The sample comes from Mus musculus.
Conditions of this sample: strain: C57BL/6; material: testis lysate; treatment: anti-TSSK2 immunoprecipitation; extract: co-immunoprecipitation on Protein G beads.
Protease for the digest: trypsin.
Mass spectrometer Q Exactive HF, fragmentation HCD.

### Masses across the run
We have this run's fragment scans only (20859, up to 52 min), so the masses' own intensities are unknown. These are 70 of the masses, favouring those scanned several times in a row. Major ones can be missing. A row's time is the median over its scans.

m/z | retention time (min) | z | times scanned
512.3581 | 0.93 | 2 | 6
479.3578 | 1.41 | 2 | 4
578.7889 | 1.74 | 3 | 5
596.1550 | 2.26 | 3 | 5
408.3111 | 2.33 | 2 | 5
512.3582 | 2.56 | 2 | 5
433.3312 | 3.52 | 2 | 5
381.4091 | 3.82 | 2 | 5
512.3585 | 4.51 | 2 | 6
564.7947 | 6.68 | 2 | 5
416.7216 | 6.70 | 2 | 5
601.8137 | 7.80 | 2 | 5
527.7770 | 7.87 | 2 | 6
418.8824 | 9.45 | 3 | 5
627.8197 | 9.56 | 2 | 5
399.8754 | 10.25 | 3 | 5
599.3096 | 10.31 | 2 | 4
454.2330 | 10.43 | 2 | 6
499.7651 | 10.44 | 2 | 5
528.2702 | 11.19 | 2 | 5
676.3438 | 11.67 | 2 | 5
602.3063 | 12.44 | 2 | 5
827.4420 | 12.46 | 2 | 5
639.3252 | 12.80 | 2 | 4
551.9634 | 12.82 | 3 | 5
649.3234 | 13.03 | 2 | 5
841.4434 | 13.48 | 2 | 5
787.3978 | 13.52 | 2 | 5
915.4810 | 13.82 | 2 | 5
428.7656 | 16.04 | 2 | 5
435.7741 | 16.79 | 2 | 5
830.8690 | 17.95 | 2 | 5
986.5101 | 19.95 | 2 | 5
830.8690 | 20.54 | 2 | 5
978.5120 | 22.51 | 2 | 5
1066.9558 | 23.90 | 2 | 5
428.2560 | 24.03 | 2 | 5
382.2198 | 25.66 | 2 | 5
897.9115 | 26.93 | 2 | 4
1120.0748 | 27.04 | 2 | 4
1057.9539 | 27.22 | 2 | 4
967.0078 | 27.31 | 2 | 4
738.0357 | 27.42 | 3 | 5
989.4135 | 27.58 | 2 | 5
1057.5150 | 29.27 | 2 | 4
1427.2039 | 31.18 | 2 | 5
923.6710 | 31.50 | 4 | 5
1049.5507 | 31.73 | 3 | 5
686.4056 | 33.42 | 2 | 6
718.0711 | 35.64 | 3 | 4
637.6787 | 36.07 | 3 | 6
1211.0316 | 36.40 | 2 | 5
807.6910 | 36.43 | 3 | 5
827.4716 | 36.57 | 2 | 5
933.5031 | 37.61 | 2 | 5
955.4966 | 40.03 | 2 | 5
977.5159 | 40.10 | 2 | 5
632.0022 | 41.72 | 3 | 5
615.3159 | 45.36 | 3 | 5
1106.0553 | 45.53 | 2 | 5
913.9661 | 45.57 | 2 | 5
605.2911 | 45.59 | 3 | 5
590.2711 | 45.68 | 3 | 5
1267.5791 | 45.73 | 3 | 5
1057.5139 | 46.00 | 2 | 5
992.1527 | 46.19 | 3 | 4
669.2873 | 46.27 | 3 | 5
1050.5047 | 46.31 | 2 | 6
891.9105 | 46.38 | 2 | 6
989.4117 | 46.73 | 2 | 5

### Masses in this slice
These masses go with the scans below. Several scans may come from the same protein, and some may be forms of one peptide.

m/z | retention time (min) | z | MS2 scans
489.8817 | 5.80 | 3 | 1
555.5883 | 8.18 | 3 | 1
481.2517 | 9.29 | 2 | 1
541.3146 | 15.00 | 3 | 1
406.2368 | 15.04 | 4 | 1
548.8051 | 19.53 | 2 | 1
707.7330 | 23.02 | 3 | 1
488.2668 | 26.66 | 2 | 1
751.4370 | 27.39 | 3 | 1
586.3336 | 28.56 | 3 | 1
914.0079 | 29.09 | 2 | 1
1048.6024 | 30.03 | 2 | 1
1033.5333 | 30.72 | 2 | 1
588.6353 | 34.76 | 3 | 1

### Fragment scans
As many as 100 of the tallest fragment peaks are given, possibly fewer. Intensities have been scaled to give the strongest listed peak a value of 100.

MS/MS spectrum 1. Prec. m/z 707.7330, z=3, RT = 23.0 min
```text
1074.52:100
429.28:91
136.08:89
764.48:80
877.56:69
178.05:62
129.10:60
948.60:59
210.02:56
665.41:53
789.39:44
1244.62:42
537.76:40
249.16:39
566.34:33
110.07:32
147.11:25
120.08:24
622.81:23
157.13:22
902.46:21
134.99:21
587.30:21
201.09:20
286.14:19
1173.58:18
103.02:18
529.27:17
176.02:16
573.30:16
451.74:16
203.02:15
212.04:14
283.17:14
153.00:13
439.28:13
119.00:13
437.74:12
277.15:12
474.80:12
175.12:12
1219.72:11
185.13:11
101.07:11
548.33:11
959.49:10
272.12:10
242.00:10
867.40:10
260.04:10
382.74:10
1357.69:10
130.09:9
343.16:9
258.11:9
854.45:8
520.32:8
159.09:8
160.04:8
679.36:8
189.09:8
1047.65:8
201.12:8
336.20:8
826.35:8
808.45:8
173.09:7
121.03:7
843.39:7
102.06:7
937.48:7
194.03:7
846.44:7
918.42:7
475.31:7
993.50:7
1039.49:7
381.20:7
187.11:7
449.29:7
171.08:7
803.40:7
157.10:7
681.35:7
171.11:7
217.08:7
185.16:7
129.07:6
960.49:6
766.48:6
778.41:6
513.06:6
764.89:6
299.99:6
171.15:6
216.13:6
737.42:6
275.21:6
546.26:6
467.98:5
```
Peak labels: y1 147.11 | y2 275.21 | y4 429.28 | y5 566.34 | y6 665.41 | y7 764.48 | y7++ 382.74 | y8 877.56 | y8++ 439.28 | y9 948.60 | y9++ 474.80 | y10 1047.65 | y12 1219.72 | b2 157.10 | b3 272.12 | b5 529.27 | b7 789.39 | b8 902.46 | b8++ 451.74 | b9 959.49 | b10 1074.52 | b10++ 537.76 | b11 1173.58 | b11++ 587.30 | b12 1244.62 | b12++ 622.81 | b13 1357.69 | b13++ 679.36 | y1-NH3 130.09 | a2 129.10 | int AI-CO 157.13 | int LG 171.11 | int AI 185.13 | int YL-CO 249.16 | int YL 277.15 | int PGK 283.17 | int LGD 286.14 | int VVH 336.20 | int GDVA 343.16 | int IVVH 449.29 | int PYLGD 546.26 | H immonium 110.07 | Y immonium 136.08
Candidate peptides:
1. GVDRTPYLGDVAIVVHPGKK, 99%

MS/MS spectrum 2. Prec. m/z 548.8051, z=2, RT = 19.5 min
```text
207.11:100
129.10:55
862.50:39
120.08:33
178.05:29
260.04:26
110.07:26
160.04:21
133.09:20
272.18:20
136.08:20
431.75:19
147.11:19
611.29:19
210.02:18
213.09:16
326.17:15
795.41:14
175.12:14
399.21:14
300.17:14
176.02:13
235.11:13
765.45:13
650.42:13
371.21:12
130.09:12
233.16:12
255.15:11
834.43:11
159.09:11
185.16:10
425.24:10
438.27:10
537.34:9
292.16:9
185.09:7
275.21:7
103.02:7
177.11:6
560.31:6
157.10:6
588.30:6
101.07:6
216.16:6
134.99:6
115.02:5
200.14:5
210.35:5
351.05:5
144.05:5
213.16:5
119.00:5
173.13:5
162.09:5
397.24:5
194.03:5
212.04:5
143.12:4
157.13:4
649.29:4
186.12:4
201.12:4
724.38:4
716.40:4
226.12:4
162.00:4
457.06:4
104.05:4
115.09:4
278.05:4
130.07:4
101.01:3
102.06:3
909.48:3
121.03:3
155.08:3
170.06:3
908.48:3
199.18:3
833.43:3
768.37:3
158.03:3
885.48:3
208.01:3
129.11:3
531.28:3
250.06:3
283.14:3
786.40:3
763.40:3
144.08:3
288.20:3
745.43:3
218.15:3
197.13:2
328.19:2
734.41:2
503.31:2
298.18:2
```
Peak labels: y1 147.11 | y2 275.21 | y3 438.27 | y4 537.34 | y5 650.42 | y6 765.45 | y7 862.50 | y7++ 431.75 | b2 235.11 | y1-H2O 129.10 | y1-NH3 130.09 | a2 207.11 | int PDI 326.17 | int DIV 328.19 | int PDIV 425.24 | int PDIVY 588.30 | int PDIVYK 716.40 | F immonium 120.08 | Y immonium 136.08
Candidate peptides:
1. SFPDIVYKK, 99%

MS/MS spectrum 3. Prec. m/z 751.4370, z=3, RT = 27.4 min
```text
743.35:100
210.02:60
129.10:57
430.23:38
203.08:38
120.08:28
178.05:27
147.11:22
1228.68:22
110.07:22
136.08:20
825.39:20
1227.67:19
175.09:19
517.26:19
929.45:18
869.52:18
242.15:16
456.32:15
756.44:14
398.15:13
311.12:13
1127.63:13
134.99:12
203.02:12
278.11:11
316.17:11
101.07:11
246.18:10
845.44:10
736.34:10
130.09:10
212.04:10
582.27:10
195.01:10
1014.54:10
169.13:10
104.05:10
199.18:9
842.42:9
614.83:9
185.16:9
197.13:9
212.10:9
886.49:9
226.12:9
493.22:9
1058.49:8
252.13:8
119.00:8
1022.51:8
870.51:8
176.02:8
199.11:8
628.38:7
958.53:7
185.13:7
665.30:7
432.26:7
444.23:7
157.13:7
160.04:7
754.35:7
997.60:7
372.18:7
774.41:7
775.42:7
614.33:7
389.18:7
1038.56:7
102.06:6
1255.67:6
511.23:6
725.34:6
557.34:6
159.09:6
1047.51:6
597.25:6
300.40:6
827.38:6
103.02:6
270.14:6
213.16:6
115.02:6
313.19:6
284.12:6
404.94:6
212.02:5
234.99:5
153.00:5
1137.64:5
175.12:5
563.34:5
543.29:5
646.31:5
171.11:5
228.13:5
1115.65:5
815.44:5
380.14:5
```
Peak labels: y1 147.11 | y2 246.18 | y4 456.32 | y7 815.44 | y8 886.49 | y9 1014.54 | y10 1127.63 | y11 1255.67 | b5 557.34 | b6 628.38 | b7 756.44 | b8 869.52 | b9 997.60 | b10++ 563.34 | y1-H2O 129.10 | y1-NH3 130.09 | Q immonium 101.07 | E immonium 102.06
Candidate peptides:
1. RTTVVAQLKQLQAETEPIVK, 90%

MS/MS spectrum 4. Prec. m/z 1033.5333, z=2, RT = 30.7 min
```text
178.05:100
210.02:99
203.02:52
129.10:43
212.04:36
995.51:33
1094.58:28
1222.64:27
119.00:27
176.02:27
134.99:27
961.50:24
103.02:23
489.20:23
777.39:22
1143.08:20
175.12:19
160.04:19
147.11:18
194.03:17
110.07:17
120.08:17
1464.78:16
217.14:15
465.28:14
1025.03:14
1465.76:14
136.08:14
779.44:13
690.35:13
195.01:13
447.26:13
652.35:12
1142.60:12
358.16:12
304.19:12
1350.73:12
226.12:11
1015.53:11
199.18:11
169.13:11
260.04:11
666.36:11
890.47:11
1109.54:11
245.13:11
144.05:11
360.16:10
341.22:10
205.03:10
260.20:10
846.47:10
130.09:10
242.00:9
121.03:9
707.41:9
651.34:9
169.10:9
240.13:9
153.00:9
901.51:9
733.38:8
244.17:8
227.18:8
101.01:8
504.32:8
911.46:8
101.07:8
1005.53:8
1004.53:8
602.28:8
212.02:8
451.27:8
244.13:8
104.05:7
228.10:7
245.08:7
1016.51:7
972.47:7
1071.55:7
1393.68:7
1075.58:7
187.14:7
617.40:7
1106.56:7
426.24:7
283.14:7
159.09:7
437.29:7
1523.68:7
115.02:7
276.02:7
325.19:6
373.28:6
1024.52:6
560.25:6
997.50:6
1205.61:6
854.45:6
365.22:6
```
Peak labels: y1 175.12 | y3 451.27 | y5 666.36 | y6 779.44 | y8 995.51 | y9 1094.58 | y10 1222.64 | y11 1350.73 | y12 1464.78 | y15++ 911.46 | b2 245.13 | b3 360.16 | b4 489.20 | b5 602.28 | b8 972.47 | b9 1071.55 | y7-H2O 890.47 | y10-NH3 1205.61 | a2 217.14 | parent-H2O++ 1024.52 | int IDE 358.16 | Q immonium 101.07 | M immonium 104.05 | Y immonium 136.08 | parent-H2O++ 13C 1025.03
Candidate peptides:
1. MIDELNKQVSELSQLYR, 99%

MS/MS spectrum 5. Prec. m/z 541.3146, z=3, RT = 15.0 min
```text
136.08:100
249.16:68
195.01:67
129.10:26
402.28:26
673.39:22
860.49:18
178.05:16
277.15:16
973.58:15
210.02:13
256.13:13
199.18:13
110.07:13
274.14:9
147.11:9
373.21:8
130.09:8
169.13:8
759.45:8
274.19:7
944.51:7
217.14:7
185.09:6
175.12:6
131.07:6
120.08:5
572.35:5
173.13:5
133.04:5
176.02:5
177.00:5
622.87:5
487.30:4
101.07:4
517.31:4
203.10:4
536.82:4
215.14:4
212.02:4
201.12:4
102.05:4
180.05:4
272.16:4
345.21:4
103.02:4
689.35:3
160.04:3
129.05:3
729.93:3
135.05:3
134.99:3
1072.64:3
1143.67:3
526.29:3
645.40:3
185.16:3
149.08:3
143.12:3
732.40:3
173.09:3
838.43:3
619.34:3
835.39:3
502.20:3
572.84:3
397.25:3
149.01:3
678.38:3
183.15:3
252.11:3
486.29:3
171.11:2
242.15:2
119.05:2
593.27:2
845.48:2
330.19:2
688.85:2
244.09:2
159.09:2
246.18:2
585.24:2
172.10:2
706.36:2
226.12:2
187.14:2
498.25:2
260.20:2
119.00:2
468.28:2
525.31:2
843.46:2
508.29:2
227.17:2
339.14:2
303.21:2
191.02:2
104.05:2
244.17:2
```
Peak labels: y1 147.11 | y2 303.21 | y3 402.28 | y4 517.31 | y5 645.40 | y6 759.45 | y7 860.49 | y8 973.58 | y8++ 487.30 | y9 1072.64 | y9++ 536.82 | y10 1143.67 | y10++ 572.35 | y11++ 622.87 | y12++ 673.39 | y13++ 729.93 | b2 277.15 | y1-H2O 129.10 | y1-NH3 130.09 | y7-NH3 843.46 | b8-H2O 845.48 | a2 249.16 | int AV-CO 143.12 | int AV 171.11 | int TA 173.09 | int TT-H2O 185.09 | int LT-CO 187.14 | int TT 203.10 | int LT 215.14 | int TTA-H2O 256.13 | int TAV 272.16 | int TTA 274.14 | int TTAV 373.21 | Y immonium 136.08
Candidate peptides:
1. YLTTAVITNKDVRK, 99%

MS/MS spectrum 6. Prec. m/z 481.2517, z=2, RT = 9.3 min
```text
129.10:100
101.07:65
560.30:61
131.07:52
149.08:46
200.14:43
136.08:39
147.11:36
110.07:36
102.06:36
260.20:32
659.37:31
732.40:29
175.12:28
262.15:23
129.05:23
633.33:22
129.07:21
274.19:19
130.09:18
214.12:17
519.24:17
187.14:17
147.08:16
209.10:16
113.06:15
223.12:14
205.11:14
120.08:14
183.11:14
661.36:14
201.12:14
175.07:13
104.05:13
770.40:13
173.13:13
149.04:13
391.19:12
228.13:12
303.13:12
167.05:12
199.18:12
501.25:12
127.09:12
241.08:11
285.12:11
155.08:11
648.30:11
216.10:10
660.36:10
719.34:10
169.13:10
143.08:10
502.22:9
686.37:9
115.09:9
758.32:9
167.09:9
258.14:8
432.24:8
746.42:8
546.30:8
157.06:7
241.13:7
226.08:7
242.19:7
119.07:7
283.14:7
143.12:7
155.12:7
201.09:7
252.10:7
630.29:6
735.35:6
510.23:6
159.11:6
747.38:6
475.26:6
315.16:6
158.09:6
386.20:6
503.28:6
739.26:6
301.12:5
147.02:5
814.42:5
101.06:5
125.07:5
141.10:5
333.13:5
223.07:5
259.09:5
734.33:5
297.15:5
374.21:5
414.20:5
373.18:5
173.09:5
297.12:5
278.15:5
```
Peak labels: y1 147.11 | y2 260.20 | y4 432.24 | y5 503.28 | y6 560.30 | y7 659.37 | b2 175.07 | b3 303.13 | y1-H2O 129.10 | y1-NH3 130.09 | y2-H2O 242.19 | y8-NH3 770.40 | b2-H2O 157.06 | b3-H2O 285.12 | a2 147.08 | Q immonium 101.07
Candidate peptides:
1. SSQVGAGDLK, 99%

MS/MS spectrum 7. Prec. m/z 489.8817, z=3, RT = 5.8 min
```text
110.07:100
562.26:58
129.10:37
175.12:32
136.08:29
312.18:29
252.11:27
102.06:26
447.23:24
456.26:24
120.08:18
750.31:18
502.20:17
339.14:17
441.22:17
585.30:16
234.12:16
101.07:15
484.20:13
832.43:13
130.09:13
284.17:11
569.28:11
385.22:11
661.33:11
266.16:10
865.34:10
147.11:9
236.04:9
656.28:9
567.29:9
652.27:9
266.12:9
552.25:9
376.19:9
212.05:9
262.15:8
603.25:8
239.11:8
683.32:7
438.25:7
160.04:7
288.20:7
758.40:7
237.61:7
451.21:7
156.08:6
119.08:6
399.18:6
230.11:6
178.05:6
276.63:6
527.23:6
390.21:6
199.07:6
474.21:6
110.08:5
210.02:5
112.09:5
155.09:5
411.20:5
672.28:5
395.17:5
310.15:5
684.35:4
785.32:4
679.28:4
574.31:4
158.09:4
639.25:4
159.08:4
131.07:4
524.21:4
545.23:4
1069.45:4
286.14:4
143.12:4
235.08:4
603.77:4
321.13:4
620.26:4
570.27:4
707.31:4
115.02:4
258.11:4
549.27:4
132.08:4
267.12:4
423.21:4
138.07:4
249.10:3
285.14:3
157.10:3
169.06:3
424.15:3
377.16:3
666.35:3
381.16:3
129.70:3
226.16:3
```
Peak labels: y1 175.12 | y2 312.18 | y3 441.22 | y4 569.28 | y5 683.32 | y8 1069.45 | y9++ 603.77 | b3 399.18 | b4 527.23 | b5 656.28 | b6 785.32 | y1-NH3 158.09 | y3-H2O 423.21 | y4-NH3 552.25 | y4-NH3++ 276.63 | b3-H2O 381.16 | b5-NH3 639.25 | a2 234.12 | int HQEE 524.21 | Q immonium 101.07 | E immonium 102.06 | H immonium 110.07 | R-NH3 immonium 112.09 | F immonium 120.08
Candidate peptides:
1. NFHQEENQEHR, 99%

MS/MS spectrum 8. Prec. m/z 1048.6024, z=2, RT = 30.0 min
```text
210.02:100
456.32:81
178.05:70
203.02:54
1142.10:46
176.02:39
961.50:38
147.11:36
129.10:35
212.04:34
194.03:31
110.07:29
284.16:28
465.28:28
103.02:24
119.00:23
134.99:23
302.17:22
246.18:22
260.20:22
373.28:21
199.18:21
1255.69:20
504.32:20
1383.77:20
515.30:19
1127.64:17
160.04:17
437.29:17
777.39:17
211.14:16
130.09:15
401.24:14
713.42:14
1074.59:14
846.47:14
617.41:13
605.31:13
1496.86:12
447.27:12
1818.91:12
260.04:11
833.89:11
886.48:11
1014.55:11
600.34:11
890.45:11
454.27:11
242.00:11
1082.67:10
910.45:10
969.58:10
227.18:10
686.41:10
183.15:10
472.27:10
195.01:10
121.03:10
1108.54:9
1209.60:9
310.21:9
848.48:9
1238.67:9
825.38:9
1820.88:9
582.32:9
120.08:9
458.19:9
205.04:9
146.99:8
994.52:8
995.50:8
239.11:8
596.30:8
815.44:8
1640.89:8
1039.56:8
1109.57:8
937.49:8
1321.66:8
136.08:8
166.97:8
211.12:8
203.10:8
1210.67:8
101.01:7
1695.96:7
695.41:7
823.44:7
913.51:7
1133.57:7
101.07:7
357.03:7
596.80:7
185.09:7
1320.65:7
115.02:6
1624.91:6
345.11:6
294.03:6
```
Relative to scan 3, this peptide measures about 156.10 Da lighter. Recurring here: scan 3's y1, y2, y4, y7, y8, y9, y10 and y11. Shifted by that mass: scan 3's b5 to 401.24 (b4 here), b6 to 472.27 (b5 here), b7 to 600.34 (b6 here), b8 to 713.42 (b7 here).
Peak labels: y1 147.11 | y2 246.18 | y4 456.32 | y6 686.41 | y7 815.44 | y8 886.48 | y9 1014.55 | y10 1127.64 | y11 1255.69 | y12 1383.77 | y13 1496.86 | y14 1624.91 | y15 1695.96 | y15++ 848.48 | b2 203.10 | b3 302.17 | b4 401.24 | b5 472.27 | b6 600.34 | b7 713.42 | b9 969.58 | b10 1082.67 | b15 1640.89 | y1-H2O 129.10 | y1-NH3 130.09 | y11-NH3 1238.67 | b2-H2O 185.09 | b3-H2O 284.16 | b5-H2O 454.27 | b6-H2O 582.32 | b7-H2O 695.41 | int PIV 310.21 | Q immonium 101.07
Candidate peptides:
1. TTVVAQLKQLQAETEPIVK, 99%

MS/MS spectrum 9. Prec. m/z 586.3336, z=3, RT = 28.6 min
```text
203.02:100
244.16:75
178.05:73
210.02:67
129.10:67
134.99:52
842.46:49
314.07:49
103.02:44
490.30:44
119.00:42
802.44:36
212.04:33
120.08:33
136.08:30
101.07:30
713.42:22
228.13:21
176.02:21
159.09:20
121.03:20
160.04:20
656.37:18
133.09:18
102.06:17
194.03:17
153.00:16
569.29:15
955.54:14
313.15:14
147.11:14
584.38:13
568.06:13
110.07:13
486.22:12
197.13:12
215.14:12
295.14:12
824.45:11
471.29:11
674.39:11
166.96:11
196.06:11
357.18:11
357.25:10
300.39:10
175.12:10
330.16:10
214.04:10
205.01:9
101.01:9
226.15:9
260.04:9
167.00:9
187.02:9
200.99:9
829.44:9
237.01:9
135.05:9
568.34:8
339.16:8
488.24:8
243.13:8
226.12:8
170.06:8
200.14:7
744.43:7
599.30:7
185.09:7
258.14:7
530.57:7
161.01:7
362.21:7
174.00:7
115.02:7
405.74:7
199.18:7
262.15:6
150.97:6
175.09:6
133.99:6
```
Peak labels: y1 147.11 | y2 244.16 | y3 357.25 | y4 471.29 | y5 584.38 | y6 713.42 | y7 842.46 | y8 955.54 | b4 490.30 | b6 674.39 | b7 802.44 | y1-H2O 129.10 | y2-H2O 226.15 | y7-H2O 824.45 | b6-H2O 656.37 | int PSQ-H2O 295.14 | int PSQ 313.15 | int ELN-H2O 339.16 | int ELN 357.18 | int TLF 362.21 | int EELN 486.22 | Q immonium 101.07 | E immonium 102.06 | F immonium 120.08
Candidate peptides:
1. KTLFPSQIEELNLPK, 99%

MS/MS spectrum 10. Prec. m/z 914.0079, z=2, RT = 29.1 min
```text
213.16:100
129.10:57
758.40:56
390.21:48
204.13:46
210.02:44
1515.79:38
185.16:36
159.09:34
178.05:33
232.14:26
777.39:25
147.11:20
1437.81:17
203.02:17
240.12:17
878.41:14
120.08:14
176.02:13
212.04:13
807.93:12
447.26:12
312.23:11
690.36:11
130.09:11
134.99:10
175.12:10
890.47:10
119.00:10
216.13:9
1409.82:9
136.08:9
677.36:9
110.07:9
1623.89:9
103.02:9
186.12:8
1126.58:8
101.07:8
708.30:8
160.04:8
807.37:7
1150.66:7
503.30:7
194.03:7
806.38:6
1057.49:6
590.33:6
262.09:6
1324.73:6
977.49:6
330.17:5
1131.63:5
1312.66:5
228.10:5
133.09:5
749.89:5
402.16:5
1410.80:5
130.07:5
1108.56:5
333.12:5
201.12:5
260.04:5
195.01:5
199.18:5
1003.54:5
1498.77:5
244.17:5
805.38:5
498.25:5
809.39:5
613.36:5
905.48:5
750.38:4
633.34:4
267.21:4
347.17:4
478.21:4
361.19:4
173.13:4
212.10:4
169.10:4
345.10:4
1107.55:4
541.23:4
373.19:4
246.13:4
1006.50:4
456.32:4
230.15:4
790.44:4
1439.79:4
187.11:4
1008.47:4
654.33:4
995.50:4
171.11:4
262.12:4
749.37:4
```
Peak labels: y1 147.11 | y2 204.13 | y3 390.21 | y4 503.30 | y5 590.33 | y6 677.36 | y7 790.44 | y10 1131.63 | y14 1515.79 | y14++ 758.40 | y15++ 807.93 | b2 213.16 | b3 312.23 | b11 1150.66 | b14 1437.81 | b15 1623.89 | y1-H2O 129.10 | y1-NH3 130.09 | y2-H2O 186.12 | y2-NH3 187.11 | y3-NH3 373.19 | y14-NH3 1498.77 | y14-NH3++ 749.89 | a2 185.16 | int PA 169.10 | int LS-CO 173.13 | int LS 201.12 | W immonium 159.09
Candidate peptides:
1. VLVPATDRNALSSLWGK, 99%

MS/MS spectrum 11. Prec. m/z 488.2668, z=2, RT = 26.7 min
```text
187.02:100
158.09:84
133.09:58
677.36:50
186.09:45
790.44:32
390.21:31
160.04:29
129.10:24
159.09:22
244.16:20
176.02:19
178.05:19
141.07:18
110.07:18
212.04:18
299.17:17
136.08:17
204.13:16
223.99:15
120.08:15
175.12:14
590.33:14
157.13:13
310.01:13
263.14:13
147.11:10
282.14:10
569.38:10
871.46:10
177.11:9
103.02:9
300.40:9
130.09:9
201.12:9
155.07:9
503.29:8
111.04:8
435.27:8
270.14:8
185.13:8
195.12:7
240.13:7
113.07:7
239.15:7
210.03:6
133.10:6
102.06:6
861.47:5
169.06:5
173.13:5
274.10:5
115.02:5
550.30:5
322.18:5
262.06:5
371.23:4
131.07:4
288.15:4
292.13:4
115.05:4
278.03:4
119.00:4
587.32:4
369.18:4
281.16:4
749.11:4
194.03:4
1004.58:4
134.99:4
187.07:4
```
Relative to scan 10, this peptide measures about 851.48 Da lighter. The peaks in common include scan 10's y1, y2, y3, y4, y5, y6 and y7. Moved by the same mass: scan 10's b11 to 299.17 (b3 here).
Peak labels: y1 147.11 | y2 204.13 | y3 390.21 | y4 503.29 | y5 590.33 | y6 677.36 | y7 790.44 | y8 861.47 | b2 186.09 | b3 299.17 | y1-H2O 129.10 | y1-NH3 130.09 | b2-NH3 169.06 | b3-H2O 281.16 | b3-NH3 282.14 | b4-NH3 369.18 | a2 158.09 | int LSS-H2O 270.14 | int LSS 288.15 | W immonium 159.09
Candidate peptides:
1. NALSSLWGK, 99%

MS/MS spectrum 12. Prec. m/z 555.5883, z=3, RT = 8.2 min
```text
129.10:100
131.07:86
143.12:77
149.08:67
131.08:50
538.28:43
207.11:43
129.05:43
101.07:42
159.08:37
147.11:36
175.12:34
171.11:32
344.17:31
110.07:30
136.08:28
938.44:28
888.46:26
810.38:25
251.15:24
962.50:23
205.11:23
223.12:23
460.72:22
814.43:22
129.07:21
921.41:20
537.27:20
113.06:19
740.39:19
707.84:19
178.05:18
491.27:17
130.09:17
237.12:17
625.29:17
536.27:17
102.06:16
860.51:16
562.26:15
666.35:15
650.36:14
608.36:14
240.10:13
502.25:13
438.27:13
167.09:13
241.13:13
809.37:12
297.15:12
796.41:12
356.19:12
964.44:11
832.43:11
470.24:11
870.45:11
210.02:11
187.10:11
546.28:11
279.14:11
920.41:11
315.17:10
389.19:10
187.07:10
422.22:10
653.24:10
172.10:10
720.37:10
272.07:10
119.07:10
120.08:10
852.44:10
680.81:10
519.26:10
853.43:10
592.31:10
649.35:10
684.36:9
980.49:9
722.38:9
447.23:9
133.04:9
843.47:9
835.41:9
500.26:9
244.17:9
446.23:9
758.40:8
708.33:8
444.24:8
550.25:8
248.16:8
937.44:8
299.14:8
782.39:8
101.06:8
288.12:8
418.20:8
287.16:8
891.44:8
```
Peak labels: y1 147.11 | y2 248.16 | y7 835.41 | y7++ 418.20 | y8 964.44 | y11++ 625.29 | b2 159.08 | b3 288.12 | y1-H2O 129.10 | y1-NH3 130.09 | y12-NH3++ 680.81 | a2 131.08 | Q immonium 101.07 | E immonium 102.06 | C(cam) immonium 133.04
Candidate peptides:
1. SAEQGEVEN[Deamidated]GRC[Carbamidomethyl]VTK, 85%

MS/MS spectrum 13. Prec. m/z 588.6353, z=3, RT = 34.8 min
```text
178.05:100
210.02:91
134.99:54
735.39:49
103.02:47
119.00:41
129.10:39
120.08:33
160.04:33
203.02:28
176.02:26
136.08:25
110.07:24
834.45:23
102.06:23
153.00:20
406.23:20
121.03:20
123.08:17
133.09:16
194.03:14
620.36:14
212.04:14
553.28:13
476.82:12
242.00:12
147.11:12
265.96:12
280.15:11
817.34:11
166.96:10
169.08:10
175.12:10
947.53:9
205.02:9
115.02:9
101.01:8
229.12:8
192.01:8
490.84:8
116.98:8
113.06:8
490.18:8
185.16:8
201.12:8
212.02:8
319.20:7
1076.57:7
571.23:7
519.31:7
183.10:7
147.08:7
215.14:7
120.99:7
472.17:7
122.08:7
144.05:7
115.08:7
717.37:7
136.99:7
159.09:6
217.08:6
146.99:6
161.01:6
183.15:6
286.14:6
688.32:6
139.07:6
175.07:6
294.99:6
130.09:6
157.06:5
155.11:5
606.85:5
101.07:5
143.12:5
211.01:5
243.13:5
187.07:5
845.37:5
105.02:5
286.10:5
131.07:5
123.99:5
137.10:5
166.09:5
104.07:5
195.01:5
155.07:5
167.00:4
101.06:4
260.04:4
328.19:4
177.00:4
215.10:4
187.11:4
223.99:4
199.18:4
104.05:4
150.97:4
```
Peak labels: y1 147.11 | y3 319.20 | y4 406.23 | y5 519.31 | y6 620.36 | y7 735.39 | y8 834.45 | y9 947.53 | y10 1076.57 | b2 175.07 | b5 490.18 | b7 688.32 | b8 817.34 | y1-H2O 129.10 | y1-NH3 130.09 | y2-NH3 201.12 | y7-H2O 717.37 | b2-H2O 157.06 | b3-H2O 286.10 | b5-H2O 472.17 | b6-H2O 571.23 | a2 147.08 | E immonium 102.06
Candidate peptides:
1. SSEGEVVELVDTISTAK, 99%

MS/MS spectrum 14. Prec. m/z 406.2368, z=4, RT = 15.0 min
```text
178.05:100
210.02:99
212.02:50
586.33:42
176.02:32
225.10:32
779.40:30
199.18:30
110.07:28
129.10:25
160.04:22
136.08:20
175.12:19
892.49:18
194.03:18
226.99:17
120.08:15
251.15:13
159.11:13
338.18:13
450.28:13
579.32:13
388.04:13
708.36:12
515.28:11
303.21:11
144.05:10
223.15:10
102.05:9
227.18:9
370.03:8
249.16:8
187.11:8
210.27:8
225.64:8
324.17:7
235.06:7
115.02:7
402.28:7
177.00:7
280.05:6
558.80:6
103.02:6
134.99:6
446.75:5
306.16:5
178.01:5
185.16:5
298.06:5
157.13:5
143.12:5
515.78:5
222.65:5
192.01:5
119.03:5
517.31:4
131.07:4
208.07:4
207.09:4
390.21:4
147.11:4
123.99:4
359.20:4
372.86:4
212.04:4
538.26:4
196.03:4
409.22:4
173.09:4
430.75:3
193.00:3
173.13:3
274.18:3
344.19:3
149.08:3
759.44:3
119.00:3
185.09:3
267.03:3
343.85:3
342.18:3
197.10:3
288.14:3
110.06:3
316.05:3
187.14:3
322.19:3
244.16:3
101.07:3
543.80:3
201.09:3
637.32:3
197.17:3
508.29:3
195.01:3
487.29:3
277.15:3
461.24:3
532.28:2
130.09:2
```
The same neutral mass as scan 5, at another charge and at about the same time. The peaks in common include scan 5's b2, y1, y2, y3, y4, y6 and y8++.
Peak labels: y1 147.11 | y2 303.21 | y3 402.28 | y4 517.31 | y6 759.44 | y7++ 430.75 | y8++ 487.29 | b2 277.15 | y1-H2O 129.10 | y1-NH3 130.09 | b4-H2O 461.24 | b5-H2O 532.28 | a2 249.16 | Y immonium 136.08
Candidate peptides:
1. YLTTAVITNKDVRK, 90%

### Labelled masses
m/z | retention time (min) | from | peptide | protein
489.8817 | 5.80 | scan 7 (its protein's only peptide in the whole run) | NFHQEENQEHR | Dkkl1 (rests on one peptide)
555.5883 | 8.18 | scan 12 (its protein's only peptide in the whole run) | SAEQGEVEN[Deamidated]GRC[Carbamidomethyl]VTK | Trappc6b (rests on one peptide)
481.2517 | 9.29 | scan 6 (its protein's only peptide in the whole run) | SSQVGAGDLK | Kdm3a (rests on one peptide)
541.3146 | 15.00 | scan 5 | YLTTAVITNKDVRK | Eif3e
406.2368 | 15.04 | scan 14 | YLTTAVITNKDVRK | Eif3e
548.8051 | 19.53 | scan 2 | SFPDIVYKK | Dpysl5
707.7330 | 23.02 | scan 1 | GVDRTPYLGDVAIVVHPGKK | Dpysl5
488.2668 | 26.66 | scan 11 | NALSSLWGK | Eif3e
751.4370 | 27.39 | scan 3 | RTTVVAQLKQLQAETEPIVK | Eif3e
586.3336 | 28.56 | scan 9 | KTLFPSQIEELNLPK | Serpina3k
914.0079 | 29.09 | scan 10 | VLVPATDRNALSSLWGK | Eif3e
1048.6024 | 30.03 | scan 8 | TTVVAQLKQLQAETEPIVK | Eif3e
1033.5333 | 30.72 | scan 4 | MIDELNKQVSELSQLYR | Rai14
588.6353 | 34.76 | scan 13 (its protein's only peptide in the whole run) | SSEGEVVELVDTISTAK | Dnah7b (rests on one peptide)

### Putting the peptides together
- Scans 1 and 2: 2 peptides of Dihydropyrimidinase-related protein 5 (Dpysl5, Q9EQF6). These scans cover residues 466-474 and 486-505 of its 564 residues.
- Scans 3, 5, 8, 10, 11 and 14: 5 peptides of Eukaryotic translation initiation factor 3 subunit E (Eif3e, P60229). These scans cover residues 74-93, 156-172 and 256-269 of its 445 residues.